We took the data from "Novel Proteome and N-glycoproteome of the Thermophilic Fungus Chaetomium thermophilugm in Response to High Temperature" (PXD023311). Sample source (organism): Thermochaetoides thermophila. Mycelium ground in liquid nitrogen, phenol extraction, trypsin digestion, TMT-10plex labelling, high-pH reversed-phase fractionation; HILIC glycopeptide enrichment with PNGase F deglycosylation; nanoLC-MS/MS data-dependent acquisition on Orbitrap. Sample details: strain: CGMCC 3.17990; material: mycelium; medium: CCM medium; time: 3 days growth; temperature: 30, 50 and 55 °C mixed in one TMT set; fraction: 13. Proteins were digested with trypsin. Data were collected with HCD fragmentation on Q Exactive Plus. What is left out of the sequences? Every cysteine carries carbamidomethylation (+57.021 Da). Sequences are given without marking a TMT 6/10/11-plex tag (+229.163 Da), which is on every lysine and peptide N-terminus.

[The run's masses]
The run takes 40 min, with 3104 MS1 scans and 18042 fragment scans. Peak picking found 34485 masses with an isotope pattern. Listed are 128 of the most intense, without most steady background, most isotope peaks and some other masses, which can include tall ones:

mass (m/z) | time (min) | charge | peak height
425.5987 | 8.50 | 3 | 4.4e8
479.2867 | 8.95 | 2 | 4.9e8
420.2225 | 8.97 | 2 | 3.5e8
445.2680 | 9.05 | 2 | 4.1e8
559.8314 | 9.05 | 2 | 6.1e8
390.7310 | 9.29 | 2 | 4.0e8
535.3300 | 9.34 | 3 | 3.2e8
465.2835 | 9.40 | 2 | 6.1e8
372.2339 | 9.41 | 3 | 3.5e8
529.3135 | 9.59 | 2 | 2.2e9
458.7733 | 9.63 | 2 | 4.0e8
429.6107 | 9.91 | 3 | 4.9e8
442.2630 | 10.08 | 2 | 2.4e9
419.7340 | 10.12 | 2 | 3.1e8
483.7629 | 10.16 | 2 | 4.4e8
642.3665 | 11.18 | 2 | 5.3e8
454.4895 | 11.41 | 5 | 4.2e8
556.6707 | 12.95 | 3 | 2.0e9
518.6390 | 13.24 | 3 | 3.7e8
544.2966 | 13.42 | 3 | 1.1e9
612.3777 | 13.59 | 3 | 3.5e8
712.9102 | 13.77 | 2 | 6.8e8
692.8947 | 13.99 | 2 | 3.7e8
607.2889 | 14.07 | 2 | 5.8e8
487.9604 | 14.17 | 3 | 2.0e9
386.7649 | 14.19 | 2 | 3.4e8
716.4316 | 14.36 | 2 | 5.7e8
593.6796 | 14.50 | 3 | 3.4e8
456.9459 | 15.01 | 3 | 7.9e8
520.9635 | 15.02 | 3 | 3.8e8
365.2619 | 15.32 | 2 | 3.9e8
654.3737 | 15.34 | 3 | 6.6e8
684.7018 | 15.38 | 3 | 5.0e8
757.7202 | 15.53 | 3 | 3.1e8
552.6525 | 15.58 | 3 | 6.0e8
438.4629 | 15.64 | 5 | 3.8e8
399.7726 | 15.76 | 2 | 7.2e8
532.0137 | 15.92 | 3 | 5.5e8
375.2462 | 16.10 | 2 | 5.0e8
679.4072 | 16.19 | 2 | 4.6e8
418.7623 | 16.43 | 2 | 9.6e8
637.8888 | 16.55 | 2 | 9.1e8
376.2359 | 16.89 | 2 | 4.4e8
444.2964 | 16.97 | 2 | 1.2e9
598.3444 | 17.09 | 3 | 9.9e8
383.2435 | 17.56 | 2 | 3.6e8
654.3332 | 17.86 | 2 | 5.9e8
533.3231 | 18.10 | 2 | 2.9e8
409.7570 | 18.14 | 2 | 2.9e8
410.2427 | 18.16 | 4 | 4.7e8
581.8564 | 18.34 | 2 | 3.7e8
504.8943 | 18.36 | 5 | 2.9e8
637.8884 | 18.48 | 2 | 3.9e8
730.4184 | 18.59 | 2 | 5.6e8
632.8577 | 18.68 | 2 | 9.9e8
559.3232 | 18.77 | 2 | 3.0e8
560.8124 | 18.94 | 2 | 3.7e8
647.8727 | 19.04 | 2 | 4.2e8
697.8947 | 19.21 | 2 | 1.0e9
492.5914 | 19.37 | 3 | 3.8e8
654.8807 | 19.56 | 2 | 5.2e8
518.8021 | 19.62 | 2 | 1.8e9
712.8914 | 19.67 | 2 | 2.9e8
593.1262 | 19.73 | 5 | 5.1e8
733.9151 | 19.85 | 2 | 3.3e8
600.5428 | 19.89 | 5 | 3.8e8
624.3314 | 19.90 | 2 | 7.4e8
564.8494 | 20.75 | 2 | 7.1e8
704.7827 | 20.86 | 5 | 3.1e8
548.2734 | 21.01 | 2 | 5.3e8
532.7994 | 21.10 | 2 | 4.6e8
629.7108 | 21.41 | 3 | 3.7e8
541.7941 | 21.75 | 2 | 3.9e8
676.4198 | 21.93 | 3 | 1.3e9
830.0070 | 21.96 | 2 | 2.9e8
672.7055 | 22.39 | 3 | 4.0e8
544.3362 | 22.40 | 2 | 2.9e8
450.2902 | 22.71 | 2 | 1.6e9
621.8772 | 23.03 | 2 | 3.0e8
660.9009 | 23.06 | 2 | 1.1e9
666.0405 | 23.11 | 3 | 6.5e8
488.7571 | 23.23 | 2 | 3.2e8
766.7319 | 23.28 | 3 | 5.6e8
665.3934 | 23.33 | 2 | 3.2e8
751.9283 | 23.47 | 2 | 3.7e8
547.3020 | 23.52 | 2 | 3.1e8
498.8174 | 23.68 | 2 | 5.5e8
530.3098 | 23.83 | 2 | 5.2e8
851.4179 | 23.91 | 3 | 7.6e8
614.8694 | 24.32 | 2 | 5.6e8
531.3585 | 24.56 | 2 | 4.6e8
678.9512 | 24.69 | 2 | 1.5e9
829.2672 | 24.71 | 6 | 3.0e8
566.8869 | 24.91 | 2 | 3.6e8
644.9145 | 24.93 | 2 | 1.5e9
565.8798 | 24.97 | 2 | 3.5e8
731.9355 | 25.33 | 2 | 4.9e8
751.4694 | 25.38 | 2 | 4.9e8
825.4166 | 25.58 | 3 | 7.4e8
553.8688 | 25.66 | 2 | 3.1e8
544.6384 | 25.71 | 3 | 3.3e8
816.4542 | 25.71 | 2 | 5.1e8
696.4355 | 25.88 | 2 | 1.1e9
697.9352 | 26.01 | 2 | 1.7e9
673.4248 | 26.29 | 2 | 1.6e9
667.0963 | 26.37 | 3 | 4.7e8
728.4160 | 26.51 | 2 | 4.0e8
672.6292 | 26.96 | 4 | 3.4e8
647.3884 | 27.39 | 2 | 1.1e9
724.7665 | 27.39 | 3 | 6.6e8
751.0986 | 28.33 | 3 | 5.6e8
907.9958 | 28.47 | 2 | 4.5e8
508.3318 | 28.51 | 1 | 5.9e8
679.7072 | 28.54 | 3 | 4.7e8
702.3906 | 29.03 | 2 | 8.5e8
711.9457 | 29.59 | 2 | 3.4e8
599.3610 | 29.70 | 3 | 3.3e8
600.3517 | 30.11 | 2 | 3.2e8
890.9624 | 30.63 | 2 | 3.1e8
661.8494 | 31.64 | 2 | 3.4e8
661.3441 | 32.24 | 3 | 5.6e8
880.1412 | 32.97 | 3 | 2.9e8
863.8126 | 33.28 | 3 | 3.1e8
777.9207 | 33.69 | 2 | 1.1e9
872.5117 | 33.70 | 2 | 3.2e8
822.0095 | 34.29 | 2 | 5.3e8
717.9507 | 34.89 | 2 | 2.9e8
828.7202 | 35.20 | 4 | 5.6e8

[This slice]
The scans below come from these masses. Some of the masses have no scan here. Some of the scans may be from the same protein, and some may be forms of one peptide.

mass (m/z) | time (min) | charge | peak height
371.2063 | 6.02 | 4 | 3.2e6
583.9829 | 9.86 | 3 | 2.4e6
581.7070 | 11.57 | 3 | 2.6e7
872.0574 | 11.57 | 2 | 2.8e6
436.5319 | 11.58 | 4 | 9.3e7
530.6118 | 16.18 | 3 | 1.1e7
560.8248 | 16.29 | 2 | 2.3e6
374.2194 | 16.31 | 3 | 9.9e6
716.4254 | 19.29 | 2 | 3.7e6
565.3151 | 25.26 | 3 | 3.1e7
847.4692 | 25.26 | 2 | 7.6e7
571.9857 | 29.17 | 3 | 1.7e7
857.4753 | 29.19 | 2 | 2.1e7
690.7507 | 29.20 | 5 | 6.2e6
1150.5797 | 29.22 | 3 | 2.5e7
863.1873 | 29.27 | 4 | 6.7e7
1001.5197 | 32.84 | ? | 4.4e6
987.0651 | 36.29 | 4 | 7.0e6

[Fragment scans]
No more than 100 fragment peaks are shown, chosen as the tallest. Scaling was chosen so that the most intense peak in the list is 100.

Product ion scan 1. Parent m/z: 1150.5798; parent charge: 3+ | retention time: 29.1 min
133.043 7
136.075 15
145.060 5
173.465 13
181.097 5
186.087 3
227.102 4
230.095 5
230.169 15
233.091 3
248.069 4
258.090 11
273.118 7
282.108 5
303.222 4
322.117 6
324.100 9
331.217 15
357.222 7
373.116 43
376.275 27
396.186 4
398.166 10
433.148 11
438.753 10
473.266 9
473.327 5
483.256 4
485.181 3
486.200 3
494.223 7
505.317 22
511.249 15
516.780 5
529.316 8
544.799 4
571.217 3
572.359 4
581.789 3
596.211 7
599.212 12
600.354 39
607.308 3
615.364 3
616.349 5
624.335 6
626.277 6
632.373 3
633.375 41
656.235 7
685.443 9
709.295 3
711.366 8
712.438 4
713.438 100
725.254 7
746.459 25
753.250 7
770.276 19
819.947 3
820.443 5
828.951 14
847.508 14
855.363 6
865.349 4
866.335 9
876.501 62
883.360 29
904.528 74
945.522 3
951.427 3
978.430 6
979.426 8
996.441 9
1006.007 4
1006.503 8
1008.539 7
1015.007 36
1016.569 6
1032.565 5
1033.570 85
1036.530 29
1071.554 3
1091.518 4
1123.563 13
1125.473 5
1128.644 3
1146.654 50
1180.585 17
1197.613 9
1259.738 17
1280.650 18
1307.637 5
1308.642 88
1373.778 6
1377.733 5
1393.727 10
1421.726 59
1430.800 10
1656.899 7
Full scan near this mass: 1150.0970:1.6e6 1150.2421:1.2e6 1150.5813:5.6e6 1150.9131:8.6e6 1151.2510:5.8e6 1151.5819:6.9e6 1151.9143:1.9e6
Rank 1: TPTAIYCSGQIPCDPEGNLIEGTIQEK
Probability correct: 0.99
Also possible: none close
Interpreted peaks: immonium C(cam) at 133.043; immonium Y at 136.075; internal SG at 145.060; internal GQ at 186.087; internal PE at 227.102; internal PC-CO at 230.095; tag ion at 230.169; internal CS at 248.069; internal PC at 258.090; internal SGQ at 273.118; a1 at 303.222; internal YC at 324.100; b1 at 331.217; internal PCD at 373.116; y1 at 376.275; internal PEGN at 398.166; internal CSGQ at 433.148; internal IPCD at 486.200; y2 at 505.317; internal PEGNL at 511.249; b3 at 529.316; a4 at 572.359; internal PCDPE at 599.212; b4 at 600.354; y3-H2O at 615.364; y3-NH3 at 616.349; internal PEGNLI at 624.335; y3 at 633.375; internal PCDPEG at 656.235; a5 at 685.443; b5 at 713.438; y4 at 746.459; y13-H2O^2 at 819.947; y13-NH3^2 at 820.443; y13^2 at 828.951; y5 at 847.508; b6 at 876.501; y6 at 904.528; y16-H2O^2 at 1006.007; y16-NH3^2 at 1006.503; a7 at 1008.539; y16^2 at 1015.007; y7 at 1033.570; b7 at 1036.530; y17^2 at 1071.554; b8 at 1123.563; y8-H2O at 1128.644; y8 at 1146.654; b9 at 1180.585; y9 at 1259.738; a10 at 1280.650; b10 at 1308.642; y10 at 1373.778; a11 at 1393.727; b11 at 1421.726; y11 at 1430.800; y13 at 1656.899

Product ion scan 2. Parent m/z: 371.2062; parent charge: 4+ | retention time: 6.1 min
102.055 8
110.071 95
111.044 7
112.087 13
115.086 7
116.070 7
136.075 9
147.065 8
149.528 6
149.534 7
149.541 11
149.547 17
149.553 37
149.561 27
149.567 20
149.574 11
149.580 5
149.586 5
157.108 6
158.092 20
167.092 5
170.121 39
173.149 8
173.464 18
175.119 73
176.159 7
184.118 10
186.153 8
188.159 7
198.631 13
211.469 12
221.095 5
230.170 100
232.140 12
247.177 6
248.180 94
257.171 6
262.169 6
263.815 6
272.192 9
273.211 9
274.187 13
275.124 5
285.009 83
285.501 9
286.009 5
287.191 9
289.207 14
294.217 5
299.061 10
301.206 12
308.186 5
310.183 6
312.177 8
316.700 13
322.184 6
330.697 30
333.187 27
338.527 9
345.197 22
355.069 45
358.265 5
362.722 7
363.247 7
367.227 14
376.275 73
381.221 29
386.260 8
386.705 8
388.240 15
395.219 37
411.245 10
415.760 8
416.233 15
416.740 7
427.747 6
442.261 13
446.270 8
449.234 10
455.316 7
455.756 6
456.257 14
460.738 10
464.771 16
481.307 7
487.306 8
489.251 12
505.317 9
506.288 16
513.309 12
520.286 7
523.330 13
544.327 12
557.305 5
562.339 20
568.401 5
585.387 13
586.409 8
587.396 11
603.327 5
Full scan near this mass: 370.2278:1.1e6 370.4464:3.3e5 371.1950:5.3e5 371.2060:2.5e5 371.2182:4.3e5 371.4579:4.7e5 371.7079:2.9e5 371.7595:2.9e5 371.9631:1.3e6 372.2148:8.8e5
Rank 1: HRHEMGEK
Probability correct: 0.99
Also possible: none close
Interpreted peaks: immonium E at 102.055; immonium H at 110.071; immonium R-NH3 at 112.087; b1^2 at 184.118; tag ion at 230.170; b2^2 at 262.169; b4^3 at 263.815; b3-NH3^2 at 322.184; b3^2 at 330.697; y1-H2O at 358.265; b1 at 367.227; y1 at 376.275; b4-NH3^2 at 386.705; b4^2 at 395.219; b5^2 at 460.738; y2-H2O at 487.306; b6^2 at 489.251; y2 at 505.317; b2 at 523.330; y3-H2O at 544.327; y3 at 562.339

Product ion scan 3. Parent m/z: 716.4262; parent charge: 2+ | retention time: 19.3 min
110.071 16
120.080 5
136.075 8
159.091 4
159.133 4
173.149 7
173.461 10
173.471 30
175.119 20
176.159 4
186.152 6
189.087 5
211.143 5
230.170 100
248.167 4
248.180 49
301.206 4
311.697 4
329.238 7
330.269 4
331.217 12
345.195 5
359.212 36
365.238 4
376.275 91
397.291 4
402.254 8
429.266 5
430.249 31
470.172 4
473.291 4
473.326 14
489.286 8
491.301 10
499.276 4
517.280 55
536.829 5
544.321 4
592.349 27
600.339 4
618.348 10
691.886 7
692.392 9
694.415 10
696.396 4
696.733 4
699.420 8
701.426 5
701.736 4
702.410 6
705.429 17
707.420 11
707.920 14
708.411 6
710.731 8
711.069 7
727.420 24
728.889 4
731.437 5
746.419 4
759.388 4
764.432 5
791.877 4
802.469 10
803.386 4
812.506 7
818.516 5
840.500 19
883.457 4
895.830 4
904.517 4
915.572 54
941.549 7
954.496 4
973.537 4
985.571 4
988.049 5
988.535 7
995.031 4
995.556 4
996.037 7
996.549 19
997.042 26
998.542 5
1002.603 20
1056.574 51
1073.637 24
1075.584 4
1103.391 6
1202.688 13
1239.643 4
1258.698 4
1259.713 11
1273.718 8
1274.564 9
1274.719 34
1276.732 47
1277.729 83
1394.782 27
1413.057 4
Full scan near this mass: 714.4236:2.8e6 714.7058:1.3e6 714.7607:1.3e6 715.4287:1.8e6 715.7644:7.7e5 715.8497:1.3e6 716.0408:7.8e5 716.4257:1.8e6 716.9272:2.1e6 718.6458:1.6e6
Rank 1: EASPLLTDK
Probability correct: 0.99
Also possible: none close
Interpreted peaks: tag ion at 230.170; a1 at 331.217; b1 at 359.212; y1 at 376.275; a2 at 402.254; b2 at 430.249; y2-H2O at 473.291; a3 at 489.286; y2 at 491.301; b3 at 517.280; y3 at 592.349; a5 at 699.420; y4 at 705.429; precursor-H2O^2 at 707.420; precursor-H2O^2 isotope at 707.920; b5 at 727.420; a6 at 812.506; y5 at 818.516; b6 at 840.500; y6 at 915.572; b7 at 941.549; y7-NH3 at 985.571; y7 at 1002.603; b8 at 1056.574; y8 at 1073.637

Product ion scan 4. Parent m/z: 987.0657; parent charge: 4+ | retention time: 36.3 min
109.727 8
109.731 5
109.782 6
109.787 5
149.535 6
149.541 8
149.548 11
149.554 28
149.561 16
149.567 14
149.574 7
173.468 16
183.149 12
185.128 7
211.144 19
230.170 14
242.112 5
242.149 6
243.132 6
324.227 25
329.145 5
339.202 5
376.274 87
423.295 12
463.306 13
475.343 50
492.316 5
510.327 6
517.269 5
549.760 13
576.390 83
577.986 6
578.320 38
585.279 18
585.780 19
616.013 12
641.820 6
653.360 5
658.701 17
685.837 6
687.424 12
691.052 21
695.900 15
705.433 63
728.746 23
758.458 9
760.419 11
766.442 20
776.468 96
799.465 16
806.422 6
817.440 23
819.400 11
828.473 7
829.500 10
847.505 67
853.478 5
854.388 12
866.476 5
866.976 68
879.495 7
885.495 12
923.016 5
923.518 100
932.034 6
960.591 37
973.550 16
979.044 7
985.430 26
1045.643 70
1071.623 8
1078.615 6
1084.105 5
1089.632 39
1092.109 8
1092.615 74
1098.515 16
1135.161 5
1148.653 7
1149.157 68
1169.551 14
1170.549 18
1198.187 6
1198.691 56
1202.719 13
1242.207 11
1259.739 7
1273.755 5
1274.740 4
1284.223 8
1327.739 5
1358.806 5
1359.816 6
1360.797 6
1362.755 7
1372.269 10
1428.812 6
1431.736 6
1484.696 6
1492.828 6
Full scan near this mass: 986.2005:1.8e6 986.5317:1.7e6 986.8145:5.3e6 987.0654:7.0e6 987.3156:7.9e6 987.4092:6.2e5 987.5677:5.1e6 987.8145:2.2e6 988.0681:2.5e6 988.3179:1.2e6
Rank 1: SGGVSSDITKENVLQPLLVSTSAIELAAETVK with an M+1 precursor
Probability correct: 0.99
Also possible: none close
Interpreted peaks: internal PL-CO at 183.149; internal AI at 185.128; internal PL at 211.144; tag ion at 230.170; internal LQ at 242.149; internal IE at 243.132; internal PLL at 324.227; internal LQP at 339.202; y1 at 376.274; internal PLLV at 423.295; y2 at 475.343; internal PLLVS at 510.327; y3 at 576.390; y4-H2O at 687.424; b10^2 at 695.900; y4 at 705.433; y5-H2O at 758.458; b11^2 at 760.419; y5 at 776.468; b12^2 at 817.440; b7 at 819.400; y6-H2O at 829.500; y6 at 847.505; b13^2 at 866.976; b14^2 at 923.518; y7 at 960.591; y8-H2O at 1071.623; b17-NH3^2 at 1084.105; y8 at 1089.632; b17^2 at 1092.615; b18^2 at 1149.157; b19^2 at 1198.691; y9 at 1202.719; b20^2 at 1242.207; y10 at 1273.755; b21-NH3^2 at 1284.223; b22-NH3^2 at 1327.739; y11 at 1360.797; b23-H2O^2 at 1362.755; b25^2 at 1492.828

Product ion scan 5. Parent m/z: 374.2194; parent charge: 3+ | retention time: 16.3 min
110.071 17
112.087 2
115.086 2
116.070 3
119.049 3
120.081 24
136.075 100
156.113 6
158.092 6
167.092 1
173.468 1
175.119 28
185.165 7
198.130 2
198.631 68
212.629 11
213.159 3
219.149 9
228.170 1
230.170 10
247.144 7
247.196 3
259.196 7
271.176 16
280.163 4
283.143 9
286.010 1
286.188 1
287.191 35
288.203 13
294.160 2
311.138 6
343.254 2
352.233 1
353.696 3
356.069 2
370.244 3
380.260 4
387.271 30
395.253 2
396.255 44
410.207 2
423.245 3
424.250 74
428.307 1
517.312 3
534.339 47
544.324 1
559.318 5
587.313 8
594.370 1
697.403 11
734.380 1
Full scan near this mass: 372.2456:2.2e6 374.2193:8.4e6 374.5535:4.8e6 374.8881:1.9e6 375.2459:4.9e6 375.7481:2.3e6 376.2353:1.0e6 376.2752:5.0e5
Rank 1: GHYFVIR
Probability correct: 0.99
Also possible: none close
Interpreted peaks: immonium H at 110.071; immonium R-NH3 at 112.087; immonium F at 120.081; immonium Y at 136.075; y1-NH3 at 158.092; y1 at 175.119; internal VI-CO at 185.165; b2^2 at 212.629; internal VI at 213.159; internal FV-CO at 219.149; tag ion at 230.170; internal FV at 247.144; a1 at 259.196; y2-NH3 at 271.176; internal YF-CO at 283.143; b1 at 287.191; y2 at 288.203; b3^2 at 294.160; internal YF at 311.138; y3-NH3 at 370.244; y3 at 387.271; a2 at 396.255; internal YFV at 410.207; b2 at 424.250; y4-NH3 at 517.312; y4 at 534.339; a3 at 559.318; b3 at 587.313; y5 at 697.403; b4 at 734.380

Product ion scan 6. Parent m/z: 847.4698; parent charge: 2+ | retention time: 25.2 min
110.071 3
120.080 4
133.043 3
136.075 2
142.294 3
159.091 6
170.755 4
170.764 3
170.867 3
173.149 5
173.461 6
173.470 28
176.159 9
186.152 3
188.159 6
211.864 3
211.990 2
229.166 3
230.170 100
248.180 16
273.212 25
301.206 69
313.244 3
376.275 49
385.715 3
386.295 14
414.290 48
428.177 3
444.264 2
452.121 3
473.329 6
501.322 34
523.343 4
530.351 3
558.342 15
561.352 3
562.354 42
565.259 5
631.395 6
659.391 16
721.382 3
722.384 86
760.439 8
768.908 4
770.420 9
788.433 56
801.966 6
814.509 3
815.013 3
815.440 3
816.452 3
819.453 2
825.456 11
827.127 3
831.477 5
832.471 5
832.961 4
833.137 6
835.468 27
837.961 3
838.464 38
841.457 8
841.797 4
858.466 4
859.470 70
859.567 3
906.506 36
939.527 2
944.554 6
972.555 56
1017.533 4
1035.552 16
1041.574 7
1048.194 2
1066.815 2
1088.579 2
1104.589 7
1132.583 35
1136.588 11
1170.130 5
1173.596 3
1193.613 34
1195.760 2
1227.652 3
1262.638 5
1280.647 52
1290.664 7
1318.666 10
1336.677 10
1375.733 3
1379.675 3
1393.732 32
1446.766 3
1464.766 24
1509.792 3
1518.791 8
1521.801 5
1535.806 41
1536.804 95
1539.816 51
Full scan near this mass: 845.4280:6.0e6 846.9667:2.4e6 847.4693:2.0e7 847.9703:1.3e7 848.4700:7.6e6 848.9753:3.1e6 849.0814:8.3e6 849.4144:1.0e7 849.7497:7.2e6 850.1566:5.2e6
Rank 1: ALSGTEAICWK
Probability correct: 0.99
Also possible: none close
Interpreted peaks: immonium C(cam) at 133.043; immonium W at 159.091; tag ion at 230.170; a1 at 273.212; b1 at 301.206; y1 at 376.275; a2 at 386.295; b2 at 414.290; a3 at 473.329; b3 at 501.322; a4 at 530.351; b4 at 558.342; y2 at 562.354; a5 at 631.395; b5 at 659.391; y3 at 722.384; a6 at 760.439; b6-H2O at 770.420; b6 at 788.433; a7 at 831.477; y4 at 835.468; precursor-H2O^2 at 838.464; b7-H2O at 841.457; b7 at 859.470; y5 at 906.506; a8 at 944.554; b8 at 972.555; y6-H2O at 1017.533; y6 at 1035.552; a9 at 1104.589; b9 at 1132.583; y7 at 1136.588; y8 at 1193.613; y9-H2O at 1262.638; y9 at 1280.647; a10 at 1290.664; b10 at 1318.666; y10-H2O at 1375.733; y10 at 1393.732

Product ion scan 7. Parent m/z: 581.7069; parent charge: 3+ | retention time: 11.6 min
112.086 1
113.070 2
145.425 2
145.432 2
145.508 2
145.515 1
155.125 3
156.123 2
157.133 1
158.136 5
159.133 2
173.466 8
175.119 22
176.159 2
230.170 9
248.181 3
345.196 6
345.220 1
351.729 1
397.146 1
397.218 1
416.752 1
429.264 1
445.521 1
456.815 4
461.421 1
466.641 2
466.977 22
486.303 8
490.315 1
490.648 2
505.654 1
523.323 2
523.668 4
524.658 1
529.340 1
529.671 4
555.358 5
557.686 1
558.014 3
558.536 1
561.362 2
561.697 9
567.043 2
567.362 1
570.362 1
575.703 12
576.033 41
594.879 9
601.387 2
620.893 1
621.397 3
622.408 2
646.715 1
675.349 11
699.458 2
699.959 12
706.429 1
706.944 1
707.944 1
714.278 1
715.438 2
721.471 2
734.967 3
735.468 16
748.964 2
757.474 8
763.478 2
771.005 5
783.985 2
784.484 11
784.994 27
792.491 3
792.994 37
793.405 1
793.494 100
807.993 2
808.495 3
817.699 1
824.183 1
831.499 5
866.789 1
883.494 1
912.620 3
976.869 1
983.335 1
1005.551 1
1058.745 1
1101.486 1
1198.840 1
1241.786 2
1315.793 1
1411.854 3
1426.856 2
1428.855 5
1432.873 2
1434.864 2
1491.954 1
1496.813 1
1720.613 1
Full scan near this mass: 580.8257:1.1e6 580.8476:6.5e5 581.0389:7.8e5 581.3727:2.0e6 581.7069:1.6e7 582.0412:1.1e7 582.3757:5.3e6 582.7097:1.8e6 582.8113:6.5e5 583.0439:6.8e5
Rank 1: DKEKPLAVR
Probability correct: 0.99
Also possible: none close
Interpreted peaks: immonium R-NH3 at 112.086; y1 at 175.119; tag ion at 230.170; b1 at 345.196; y3 at 345.220; b2^2 at 351.729; y6^2 at 456.815; y8^3 at 466.977; y5 at 555.358; precursor-H2O^3 at 575.703; precursor-NH3^3 at 576.033; b4^2 at 594.879; b6^2 at 699.959; b7^2 at 735.468; b8^2 at 784.994; b3 at 831.499; y6 at 912.620

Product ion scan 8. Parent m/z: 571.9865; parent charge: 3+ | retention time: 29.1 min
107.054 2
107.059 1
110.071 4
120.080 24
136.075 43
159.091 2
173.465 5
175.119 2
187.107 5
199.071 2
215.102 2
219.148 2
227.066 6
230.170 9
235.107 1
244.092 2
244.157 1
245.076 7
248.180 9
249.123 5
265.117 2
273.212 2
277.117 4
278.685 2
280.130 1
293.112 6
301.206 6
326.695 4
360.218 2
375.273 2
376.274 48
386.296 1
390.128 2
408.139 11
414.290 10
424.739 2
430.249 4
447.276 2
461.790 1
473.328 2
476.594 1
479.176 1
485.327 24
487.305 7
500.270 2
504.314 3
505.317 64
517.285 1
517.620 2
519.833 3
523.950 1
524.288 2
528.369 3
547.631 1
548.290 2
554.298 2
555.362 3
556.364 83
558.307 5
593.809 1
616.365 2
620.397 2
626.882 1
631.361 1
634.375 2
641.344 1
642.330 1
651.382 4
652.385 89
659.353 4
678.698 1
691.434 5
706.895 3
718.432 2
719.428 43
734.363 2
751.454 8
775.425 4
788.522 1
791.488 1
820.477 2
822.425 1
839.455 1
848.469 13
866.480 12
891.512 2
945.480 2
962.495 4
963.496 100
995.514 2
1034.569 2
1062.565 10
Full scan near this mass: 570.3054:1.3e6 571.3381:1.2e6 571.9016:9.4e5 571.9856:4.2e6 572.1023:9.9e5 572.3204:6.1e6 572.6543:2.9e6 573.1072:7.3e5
Rank 1: AIAAYEDVFEK
Probability correct: 0.99
Also possible: none close
Interpreted peaks: immonium F at 120.080; immonium Y at 136.075; internal DV-CO at 187.107; internal DV at 215.102; internal ED-H2O at 227.066; tag ion at 230.170; internal AY at 235.107; y2-H2O^2 at 244.157; internal ED at 245.076; internal FE-CO at 249.123; internal YE-CO at 265.117; a1 at 273.212; internal FE at 277.117; internal YE at 293.112; b1 at 301.206; y3^2 at 326.695; y1 at 376.274; a2 at 386.296; internal YED-H2O at 390.128; internal YED at 408.139; b2 at 414.290; y5-H2O^2 at 424.739; internal AYED at 479.176; b3 at 485.327; y2-H2O at 487.305; y2 at 505.317; a4 at 528.369; b4 at 556.364; y3-H2O at 634.375; y3 at 652.385; a5 at 691.434; b5 at 719.428; y4 at 751.454; a6 at 820.477; b6 at 848.469; y5 at 866.480; b7-H2O at 945.480; b7 at 963.496; y6 at 995.514; a8 at 1034.569; b8 at 1062.565

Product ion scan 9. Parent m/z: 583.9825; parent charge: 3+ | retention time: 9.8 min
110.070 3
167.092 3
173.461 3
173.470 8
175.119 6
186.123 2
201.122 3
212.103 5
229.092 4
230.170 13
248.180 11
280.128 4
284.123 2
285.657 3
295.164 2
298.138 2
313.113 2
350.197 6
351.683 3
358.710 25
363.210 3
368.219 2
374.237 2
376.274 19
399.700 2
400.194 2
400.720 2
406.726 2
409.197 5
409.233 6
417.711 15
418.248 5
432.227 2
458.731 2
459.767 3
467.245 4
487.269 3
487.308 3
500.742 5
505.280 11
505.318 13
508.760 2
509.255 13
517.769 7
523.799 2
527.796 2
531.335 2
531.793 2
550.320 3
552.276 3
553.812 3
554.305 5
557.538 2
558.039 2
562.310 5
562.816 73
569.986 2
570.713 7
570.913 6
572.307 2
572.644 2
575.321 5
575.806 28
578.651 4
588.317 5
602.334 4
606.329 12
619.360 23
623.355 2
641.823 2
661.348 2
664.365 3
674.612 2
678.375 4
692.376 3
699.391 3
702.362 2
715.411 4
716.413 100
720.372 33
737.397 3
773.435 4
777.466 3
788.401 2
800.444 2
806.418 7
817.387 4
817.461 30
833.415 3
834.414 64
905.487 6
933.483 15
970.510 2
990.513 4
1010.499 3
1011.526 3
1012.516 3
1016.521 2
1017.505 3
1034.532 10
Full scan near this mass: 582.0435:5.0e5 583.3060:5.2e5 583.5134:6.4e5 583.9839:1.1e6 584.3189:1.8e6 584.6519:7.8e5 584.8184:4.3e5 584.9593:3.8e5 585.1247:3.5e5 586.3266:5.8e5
Rank 1: STSTNNVTPNEK
Probability correct: 0.99
Also possible: none close
Interpreted peaks: internal VT at 201.122; internal PN at 212.103; internal NN at 229.092; tag ion at 230.170; y4-NH3^2 at 350.197; y4^2 at 358.710; y1 at 376.274; y5-NH3^2 at 400.720; y5^2 at 409.233; b2 at 418.248; b3-H2O at 487.269; y2-H2O at 487.308; b3 at 505.280; y2 at 505.318; b4-H2O at 588.317; y3-NH3 at 602.334; b4 at 606.329; y3 at 619.360; a5 at 692.376; y4-NH3 at 699.391; b5-H2O at 702.362; y4 at 716.413; b5 at 720.372; a6 at 806.418; b6-NH3 at 817.387; y5 at 817.461; b6 at 834.414; a7 at 905.487; b7 at 933.483; b8-H2O at 1016.521; b8-NH3 at 1017.505; b8 at 1034.532

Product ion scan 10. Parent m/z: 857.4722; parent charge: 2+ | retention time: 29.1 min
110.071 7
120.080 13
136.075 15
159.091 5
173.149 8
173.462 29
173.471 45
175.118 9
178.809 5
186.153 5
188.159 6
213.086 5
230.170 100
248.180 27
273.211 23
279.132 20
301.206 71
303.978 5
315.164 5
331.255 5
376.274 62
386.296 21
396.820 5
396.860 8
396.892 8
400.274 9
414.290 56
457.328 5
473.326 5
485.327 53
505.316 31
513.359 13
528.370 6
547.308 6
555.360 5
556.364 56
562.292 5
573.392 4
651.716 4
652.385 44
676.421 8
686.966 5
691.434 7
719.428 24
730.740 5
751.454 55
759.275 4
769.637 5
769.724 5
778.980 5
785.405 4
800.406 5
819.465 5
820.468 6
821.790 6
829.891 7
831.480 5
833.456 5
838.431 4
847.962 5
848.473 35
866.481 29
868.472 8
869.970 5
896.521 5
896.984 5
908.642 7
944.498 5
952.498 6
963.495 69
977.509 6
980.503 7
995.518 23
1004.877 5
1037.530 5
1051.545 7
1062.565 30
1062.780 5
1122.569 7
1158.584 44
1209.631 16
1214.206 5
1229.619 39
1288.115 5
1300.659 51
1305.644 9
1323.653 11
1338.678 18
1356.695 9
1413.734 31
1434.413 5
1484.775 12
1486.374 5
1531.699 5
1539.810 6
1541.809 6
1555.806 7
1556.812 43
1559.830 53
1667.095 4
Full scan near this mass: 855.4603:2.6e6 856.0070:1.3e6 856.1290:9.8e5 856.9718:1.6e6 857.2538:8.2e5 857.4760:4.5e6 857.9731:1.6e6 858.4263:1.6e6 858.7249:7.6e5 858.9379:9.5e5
The same neutral mass as scan 8, in a different charge state and at about the same time. Recurring here: that scan's b7, b8, y1, y2, y3, y4, y5 and y6.
Rank 1: AIAAYEDVFEK
Probability correct: 0.99
Also possible: none close
Interpreted peaks: immonium F at 120.080; immonium Y at 136.075; tag ion at 230.170; a1 at 273.211; b1 at 301.206; y1 at 376.274; a2 at 386.296; b2 at 414.290; a3 at 457.328; b3 at 485.327; y2 at 505.316; a4 at 528.370; b4 at 556.364; y3 at 652.385; a5 at 691.434; b5 at 719.428; y4 at 751.454; a6 at 820.468; b6 at 848.473; y5 at 866.481; b7 at 963.495; y6-H2O at 977.509; y6 at 995.518; b8 at 1062.565; y7 at 1158.584; b9 at 1209.631; y8 at 1229.619; y9 at 1300.659; b10 at 1338.678; y10 at 1413.734

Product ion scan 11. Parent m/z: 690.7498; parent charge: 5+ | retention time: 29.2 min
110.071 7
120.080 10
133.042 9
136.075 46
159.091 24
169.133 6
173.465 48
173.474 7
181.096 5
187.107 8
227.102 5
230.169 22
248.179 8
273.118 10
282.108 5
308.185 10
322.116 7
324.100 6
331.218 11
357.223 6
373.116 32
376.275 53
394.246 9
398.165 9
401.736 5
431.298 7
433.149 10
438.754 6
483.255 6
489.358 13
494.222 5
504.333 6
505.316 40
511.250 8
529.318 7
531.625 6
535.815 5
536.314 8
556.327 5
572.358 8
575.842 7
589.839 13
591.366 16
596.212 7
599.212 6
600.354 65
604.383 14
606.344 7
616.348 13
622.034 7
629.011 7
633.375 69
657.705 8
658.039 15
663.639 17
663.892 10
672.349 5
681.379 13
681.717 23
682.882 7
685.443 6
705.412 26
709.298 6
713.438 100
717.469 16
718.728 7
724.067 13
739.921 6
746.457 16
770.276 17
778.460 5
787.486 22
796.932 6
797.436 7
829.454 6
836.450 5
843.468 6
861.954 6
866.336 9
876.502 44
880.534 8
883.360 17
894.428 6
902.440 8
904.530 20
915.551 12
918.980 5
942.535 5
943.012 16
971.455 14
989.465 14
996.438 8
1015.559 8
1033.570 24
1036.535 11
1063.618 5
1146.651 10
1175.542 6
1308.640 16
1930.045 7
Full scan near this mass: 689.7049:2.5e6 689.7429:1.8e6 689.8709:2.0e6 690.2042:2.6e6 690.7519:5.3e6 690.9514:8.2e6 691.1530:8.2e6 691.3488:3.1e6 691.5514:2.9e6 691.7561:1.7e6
The same neutral mass as scan 1, in a different charge state and at about the same time. Recurring here: that scan's b10, y1, y2, y3, y4, y6, y7 and y8.
Rank 1: TPTAIYCSGQIPCDPEGNLIEGTIQEK
Probability correct: 0.99
Also possible: none close
Interpreted peaks: immonium C(cam) at 133.042; immonium Y at 136.075; internal PE at 227.102; tag ion at 230.169; internal SGQ at 273.118; y3-H2O^2 at 308.185; internal YC at 324.100; b1 at 331.218; internal PCD at 373.116; y1 at 376.275; internal PEGN at 398.165; internal CSGQ at 433.149; y2 at 505.316; internal PEGNL at 511.250; b3 at 529.318; a4 at 572.358; internal PCDPE at 599.212; b4 at 600.354; y3-NH3 at 616.348; y3 at 633.375; a5 at 685.443; b5 at 713.438; y4 at 746.457; b6 at 876.502; y6 at 904.530; y7-H2O at 1015.559; y7 at 1033.570; b7 at 1036.535; y8 at 1146.651; b10 at 1308.640

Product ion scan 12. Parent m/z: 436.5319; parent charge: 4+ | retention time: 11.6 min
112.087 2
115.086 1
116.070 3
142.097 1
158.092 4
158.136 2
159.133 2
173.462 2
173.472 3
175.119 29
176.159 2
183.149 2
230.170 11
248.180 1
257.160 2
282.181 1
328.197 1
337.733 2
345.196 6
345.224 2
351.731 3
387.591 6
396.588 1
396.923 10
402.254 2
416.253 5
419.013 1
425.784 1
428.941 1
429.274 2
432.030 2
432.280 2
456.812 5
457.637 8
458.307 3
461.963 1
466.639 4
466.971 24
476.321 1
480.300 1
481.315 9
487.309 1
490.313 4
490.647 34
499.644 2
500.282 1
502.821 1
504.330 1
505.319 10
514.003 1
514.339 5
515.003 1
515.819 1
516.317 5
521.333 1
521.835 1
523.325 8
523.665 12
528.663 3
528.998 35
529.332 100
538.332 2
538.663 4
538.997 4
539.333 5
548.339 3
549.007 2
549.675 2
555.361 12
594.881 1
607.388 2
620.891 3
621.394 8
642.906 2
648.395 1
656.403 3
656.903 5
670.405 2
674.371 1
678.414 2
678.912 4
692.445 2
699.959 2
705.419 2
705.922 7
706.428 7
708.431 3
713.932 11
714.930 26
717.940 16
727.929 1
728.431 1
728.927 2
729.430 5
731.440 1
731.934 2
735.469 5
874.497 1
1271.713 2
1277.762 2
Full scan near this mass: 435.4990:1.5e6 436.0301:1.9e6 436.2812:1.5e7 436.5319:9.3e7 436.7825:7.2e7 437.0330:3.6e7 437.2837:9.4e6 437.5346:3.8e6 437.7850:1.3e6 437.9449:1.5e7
The same neutral mass as scan 7, at another charge and at about the same time. Shared peaks include that scan's b1, b2^2, b4^2, b7^2, y1, y3, y5 and y6^2.
Rank 1: DKEKPLAVR
Probability correct: 0.99
Also possible: none close
Interpreted peaks: immonium R-NH3 at 112.087; y1-NH3 at 158.092; y1 at 175.119; tag ion at 230.170; y2-NH3 at 257.160; internal PLA at 282.181; y3-NH3 at 328.197; b1 at 345.196; y3 at 345.224; b2^2 at 351.731; b4^3 at 396.923; b3^2 at 416.253; b5^3 at 429.274; precursor-H2O^4 at 432.030; precursor-NH3^4 at 432.280; y6^2 at 456.812; y4 at 458.307; b6^3 at 466.971; b7^3 at 490.647; y7^2 at 521.333; y7^2 isotope at 521.835; b8^3 at 523.665; y5-NH3 at 538.332; y5 at 555.361; b4^2 at 594.881; b7^2 at 735.469

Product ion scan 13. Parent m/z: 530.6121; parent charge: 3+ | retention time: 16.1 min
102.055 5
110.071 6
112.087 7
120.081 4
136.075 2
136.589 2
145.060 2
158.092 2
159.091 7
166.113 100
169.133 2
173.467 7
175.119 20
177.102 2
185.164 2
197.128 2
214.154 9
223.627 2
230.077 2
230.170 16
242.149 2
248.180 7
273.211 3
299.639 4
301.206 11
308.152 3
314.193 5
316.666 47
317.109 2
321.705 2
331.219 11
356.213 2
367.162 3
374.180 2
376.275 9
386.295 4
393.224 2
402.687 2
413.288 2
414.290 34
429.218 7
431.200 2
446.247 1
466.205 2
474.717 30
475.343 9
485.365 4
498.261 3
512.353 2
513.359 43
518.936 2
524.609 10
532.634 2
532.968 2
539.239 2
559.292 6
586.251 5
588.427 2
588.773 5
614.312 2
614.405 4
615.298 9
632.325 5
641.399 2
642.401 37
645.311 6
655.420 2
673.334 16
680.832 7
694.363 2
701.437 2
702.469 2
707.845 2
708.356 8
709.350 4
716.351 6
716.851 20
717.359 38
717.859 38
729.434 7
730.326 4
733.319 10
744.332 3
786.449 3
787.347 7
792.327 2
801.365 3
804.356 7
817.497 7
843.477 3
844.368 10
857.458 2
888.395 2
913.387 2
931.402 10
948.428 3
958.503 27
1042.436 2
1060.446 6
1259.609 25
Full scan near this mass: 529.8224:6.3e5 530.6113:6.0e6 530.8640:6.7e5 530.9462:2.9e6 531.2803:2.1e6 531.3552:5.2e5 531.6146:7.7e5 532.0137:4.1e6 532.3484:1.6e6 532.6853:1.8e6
Rank 1: ALVESGGDWDRR
Probability correct: 0.99
Also possible: none close
Interpreted peaks: immonium E at 102.055; immonium R-NH3 at 112.087; internal SG at 145.060; y1-NH3 at 158.092; immonium W at 159.091; y2^2 at 166.113; y1 at 175.119; y3^2 at 223.627; internal GGD at 230.077; tag ion at 230.170; a1 at 273.211; b1 at 301.206; y4-NH3^2 at 308.152; y2-NH3 at 314.193; y4^2 at 316.666; internal SGGD at 317.109; y2 at 331.219; y5^2 at 374.180; a2 at 386.295; y6^2 at 402.687; b2 at 414.290; y3-NH3 at 429.218; y7^2 at 431.200; y3 at 446.247; y8-NH3^2 at 466.205; y8^2 at 474.717; a3 at 485.365; b3 at 513.359; precursor-H2O^3 at 524.609; y9^2 at 539.239; y10^2 at 588.773; y4-H2O at 614.312; a4 at 614.405; y4-NH3 at 615.298; y4 at 632.325; b4 at 642.401; y11^2 at 645.311; a5 at 701.437; b11^2 at 708.356; b5 at 729.434; y5-NH3 at 730.326; b6 at 786.449; y6-NH3 at 787.347; b7 at 843.477; y7-NH3 at 844.368; y8-NH3 at 931.402; y8 at 948.428; b8 at 958.503; y9-NH3 at 1060.446; b10 at 1259.609

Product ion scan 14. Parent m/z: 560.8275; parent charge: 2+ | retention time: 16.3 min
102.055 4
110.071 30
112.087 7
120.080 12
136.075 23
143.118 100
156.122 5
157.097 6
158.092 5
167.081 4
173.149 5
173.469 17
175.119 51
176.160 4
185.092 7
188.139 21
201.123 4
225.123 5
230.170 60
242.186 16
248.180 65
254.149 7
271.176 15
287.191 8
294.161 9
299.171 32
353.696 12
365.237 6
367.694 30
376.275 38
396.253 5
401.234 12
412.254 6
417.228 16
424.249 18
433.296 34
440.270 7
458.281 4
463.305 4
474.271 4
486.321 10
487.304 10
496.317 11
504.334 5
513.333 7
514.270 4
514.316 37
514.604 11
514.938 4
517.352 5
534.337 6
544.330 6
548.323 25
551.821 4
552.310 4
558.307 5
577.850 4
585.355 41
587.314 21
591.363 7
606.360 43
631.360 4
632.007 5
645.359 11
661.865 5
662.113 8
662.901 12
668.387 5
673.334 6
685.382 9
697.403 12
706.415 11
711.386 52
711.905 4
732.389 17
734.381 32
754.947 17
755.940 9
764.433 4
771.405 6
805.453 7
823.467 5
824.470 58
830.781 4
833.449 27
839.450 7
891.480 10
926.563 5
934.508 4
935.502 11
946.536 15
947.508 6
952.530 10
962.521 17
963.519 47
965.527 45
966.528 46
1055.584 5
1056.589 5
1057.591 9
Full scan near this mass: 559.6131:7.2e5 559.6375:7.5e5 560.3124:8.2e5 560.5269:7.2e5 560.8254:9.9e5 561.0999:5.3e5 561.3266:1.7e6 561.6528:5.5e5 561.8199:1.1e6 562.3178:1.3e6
The same neutral mass as scan 5, in a different charge state and at about the same time. Shared peaks include that scan's b1, b2, b3, b4, y1, y4 and y5.
Rank 1: GHYFVIR
Probability correct: 0.99
Also possible: none close
Interpreted peaks: immonium H at 110.071; immonium R-NH3 at 112.087; immonium F at 120.080; immonium Y at 136.075; y1-NH3 at 158.092; y1 at 175.119; tag ion at 230.170; y2-NH3 at 271.176; b1 at 287.191; b4^2 at 367.694; a2 at 396.253; b5^2 at 417.228; b2 at 424.249; y4 at 534.337; precursor-H2O^2 at 551.821; precursor-NH3^2 at 552.310; b3 at 587.314; y5 at 697.403; b4 at 734.381; a5 at 805.453; b5 at 833.449; b6 at 946.536

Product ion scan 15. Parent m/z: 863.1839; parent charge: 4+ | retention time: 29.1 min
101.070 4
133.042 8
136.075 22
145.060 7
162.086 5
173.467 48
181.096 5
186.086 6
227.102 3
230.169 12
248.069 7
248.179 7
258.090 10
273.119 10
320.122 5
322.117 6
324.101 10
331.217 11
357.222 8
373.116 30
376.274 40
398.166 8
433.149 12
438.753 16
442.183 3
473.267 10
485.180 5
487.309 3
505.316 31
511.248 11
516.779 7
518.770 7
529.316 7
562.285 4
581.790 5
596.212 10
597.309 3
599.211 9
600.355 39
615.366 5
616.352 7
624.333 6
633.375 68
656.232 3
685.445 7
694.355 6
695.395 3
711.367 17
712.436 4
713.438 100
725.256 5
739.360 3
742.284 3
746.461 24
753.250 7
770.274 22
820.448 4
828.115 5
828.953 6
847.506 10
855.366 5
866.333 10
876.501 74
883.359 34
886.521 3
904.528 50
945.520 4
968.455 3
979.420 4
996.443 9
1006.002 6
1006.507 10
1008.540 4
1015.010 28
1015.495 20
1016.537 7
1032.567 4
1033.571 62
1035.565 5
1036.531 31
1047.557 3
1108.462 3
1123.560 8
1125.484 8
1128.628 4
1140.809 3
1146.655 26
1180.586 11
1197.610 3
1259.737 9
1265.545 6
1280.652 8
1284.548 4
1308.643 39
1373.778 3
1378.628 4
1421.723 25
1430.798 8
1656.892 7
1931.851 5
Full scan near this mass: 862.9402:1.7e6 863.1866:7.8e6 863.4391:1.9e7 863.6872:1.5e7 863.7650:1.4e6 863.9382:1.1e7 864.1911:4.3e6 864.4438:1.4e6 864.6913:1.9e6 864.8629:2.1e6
Same neutral mass as scan 11, at another charge and at about the same time. Shared peaks include scan 11's b10, y1, y2, y3, y4, y6, y7 and y8.
Rank 1: TPTAIYCSGQIPCDPEGNLIEGTIQEK
Probability correct: 0.99
Also possible: none close
Interpreted peaks: immonium Q at 101.070; immonium C(cam) at 133.042; immonium Y at 136.075; internal SG at 145.060; internal GQ at 186.086; internal PE at 227.102; tag ion at 230.169; internal CS at 248.069; internal PC at 258.090; internal SGQ at 273.119; internal YC at 324.101; b1 at 331.217; internal PCD at 373.116; y1 at 376.274; internal PEGN at 398.166; internal CSGQ at 433.149; y2-H2O at 487.309; y2 at 505.316; internal PEGNL at 511.248; b3 at 529.316; internal PCDPE at 599.211; b4 at 600.355; y3-H2O at 615.366; y3-NH3 at 616.352; internal PEGNLI at 624.333; y3 at 633.375; internal PCDPEG at 656.232; a5 at 685.445; b5 at 713.438; y4 at 746.461; y13^2 at 828.953; y5 at 847.506; b6 at 876.501; y6-H2O at 886.521; y6 at 904.528; y16-H2O^2 at 1006.002; y16-H2O^2 isotope at 1006.507; a7 at 1008.540; y16^2 at 1015.010; y7-NH3 at 1016.537; y7 at 1033.571; b7 at 1036.531; b8 at 1123.560; y8 at 1146.655; b9 at 1180.586; y9 at 1259.737; a10 at 1280.652; b10 at 1308.643; y10 at 1373.778; b11 at 1421.723; y11 at 1430.798; y13 at 1656.892

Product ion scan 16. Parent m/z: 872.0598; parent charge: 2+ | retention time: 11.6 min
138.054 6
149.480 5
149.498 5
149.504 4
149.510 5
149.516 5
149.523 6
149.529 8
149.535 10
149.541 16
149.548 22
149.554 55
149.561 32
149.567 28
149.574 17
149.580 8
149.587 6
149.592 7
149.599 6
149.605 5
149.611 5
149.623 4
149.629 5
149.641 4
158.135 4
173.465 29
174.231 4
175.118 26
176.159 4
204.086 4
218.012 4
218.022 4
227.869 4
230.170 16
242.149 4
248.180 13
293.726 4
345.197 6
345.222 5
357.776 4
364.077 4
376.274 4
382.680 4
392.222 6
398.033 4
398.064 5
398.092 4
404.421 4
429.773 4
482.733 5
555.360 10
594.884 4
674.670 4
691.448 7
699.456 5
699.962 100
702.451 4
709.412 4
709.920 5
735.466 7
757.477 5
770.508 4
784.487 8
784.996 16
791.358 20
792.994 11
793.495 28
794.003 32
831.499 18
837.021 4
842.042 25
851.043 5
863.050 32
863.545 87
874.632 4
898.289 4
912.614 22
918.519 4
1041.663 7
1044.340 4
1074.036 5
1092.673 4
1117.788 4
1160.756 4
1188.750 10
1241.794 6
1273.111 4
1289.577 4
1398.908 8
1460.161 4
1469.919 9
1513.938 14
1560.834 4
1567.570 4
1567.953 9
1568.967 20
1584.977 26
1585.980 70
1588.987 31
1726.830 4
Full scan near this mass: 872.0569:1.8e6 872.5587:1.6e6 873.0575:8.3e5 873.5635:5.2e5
The same neutral mass as scan 7, at another charge and at about the same time. Recurring here: scan 7's b4^2, b6^2, b7^2, b8^2, y1, y3, y5 and y6.
Rank 1: DKEKPLAVR
Probability correct: 0.99
Also possible: none close
Interpreted peaks: y1 at 175.118; tag ion at 230.170; b1 at 345.197; y3 at 345.222; y5 at 555.360; b4^2 at 594.884; b6-NH3^2 at 691.448; b6^2 at 699.962; b2 at 702.451; b7^2 at 735.466; b8^2 at 784.996; b3 at 831.499; precursor-H2O^2 at 863.050; precursor-NH3^2 at 863.545; y6 at 912.614; y7 at 1041.663; a4 at 1160.756; b4 at 1188.750; b6 at 1398.908; b7 at 1469.919; b8 at 1568.967

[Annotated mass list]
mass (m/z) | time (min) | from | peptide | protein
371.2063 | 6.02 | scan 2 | HRHEMGEK | T-complex protein 1 subunit delta (G0SBR0)
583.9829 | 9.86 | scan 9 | STSTNNVTPNEK | GTPase-activating protein for-like protein (G0S5U0)
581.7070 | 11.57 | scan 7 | DKEKPLAVR | T-complex protein 1 subunit delta (G0SBR0)
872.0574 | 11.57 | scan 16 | DKEKPLAVR | T-complex protein 1 subunit delta (G0SBR0)
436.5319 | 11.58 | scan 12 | DKEKPLAVR | T-complex protein 1 subunit delta (G0SBR0)
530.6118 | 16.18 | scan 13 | ALVESGGDWDRR | 26S proteasome regulatory subunit-like protein (G0S8Z7)
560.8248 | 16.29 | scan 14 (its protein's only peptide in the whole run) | GHYFVIR | Small ribosomal subunit protein bS6m (G0SFU9) (rests on one peptide)
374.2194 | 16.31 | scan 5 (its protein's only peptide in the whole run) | GHYFVIR | Small ribosomal subunit protein bS6m (G0SFU9) (rests on one peptide)
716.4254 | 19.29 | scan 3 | EASPLLTDK | GTPase-activating protein for-like protein (G0S5U0)
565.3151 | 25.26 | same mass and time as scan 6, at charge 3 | ALSGTEAICWK | T-complex protein 1 subunit delta (G0SBR0)
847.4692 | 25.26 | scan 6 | ALSGTEAICWK | T-complex protein 1 subunit delta (G0SBR0)
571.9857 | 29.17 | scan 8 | AIAAYEDVFEK | 26S proteasome regulatory subunit-like protein (G0S8Z7)
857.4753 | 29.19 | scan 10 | AIAAYEDVFEK | 26S proteasome regulatory subunit-like protein (G0S8Z7)
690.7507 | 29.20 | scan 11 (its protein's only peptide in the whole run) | TPTAIYCSGQIPCDPEGNLIEGTIQEK | Uncharacterized protein (G0SET0) (rests on one peptide)
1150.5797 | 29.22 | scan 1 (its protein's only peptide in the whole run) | TPTAIYCSGQIPCDPEGNLIEGTIQEK | Uncharacterized protein (G0SET0) (rests on one peptide)
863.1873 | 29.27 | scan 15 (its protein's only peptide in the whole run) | TPTAIYCSGQIPCDPEGNLIEGTIQEK | Uncharacterized protein (G0SET0) (rests on one peptide)
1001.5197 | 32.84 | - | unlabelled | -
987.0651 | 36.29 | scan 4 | SGGVSSDITKENVLQPLLVSTSAIELAAETVK with an M+1 precursor | T-complex protein 1 subunit delta (G0SBR0)

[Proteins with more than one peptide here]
- Scans 2, 4, 6, 7, 12 and 16: 4 peptides of T-complex protein 1 subunit delta (CTHT_0054460, G0SBR0, Chaetomium thermophilum). These scans cover residues 42-50, 459-469, 499-506 and 514-545 of its 557 residues.
- Scans 3 and 9: 2 peptides of GTPase-activating protein for-like protein (CTHT_0033600, G0S5U0, Chaetomium thermophilum). These scans cover residues 146-154 and 859-870 of its 1077 residues.
- Scans 8, 10 and 13: 2 peptides of 26S proteasome regulatory subunit-like protein (CTHT_0044010, G0S8Z7, Chaetomium thermophilum). These scans cover residues 159-169 and 205-216 of its 495 residues.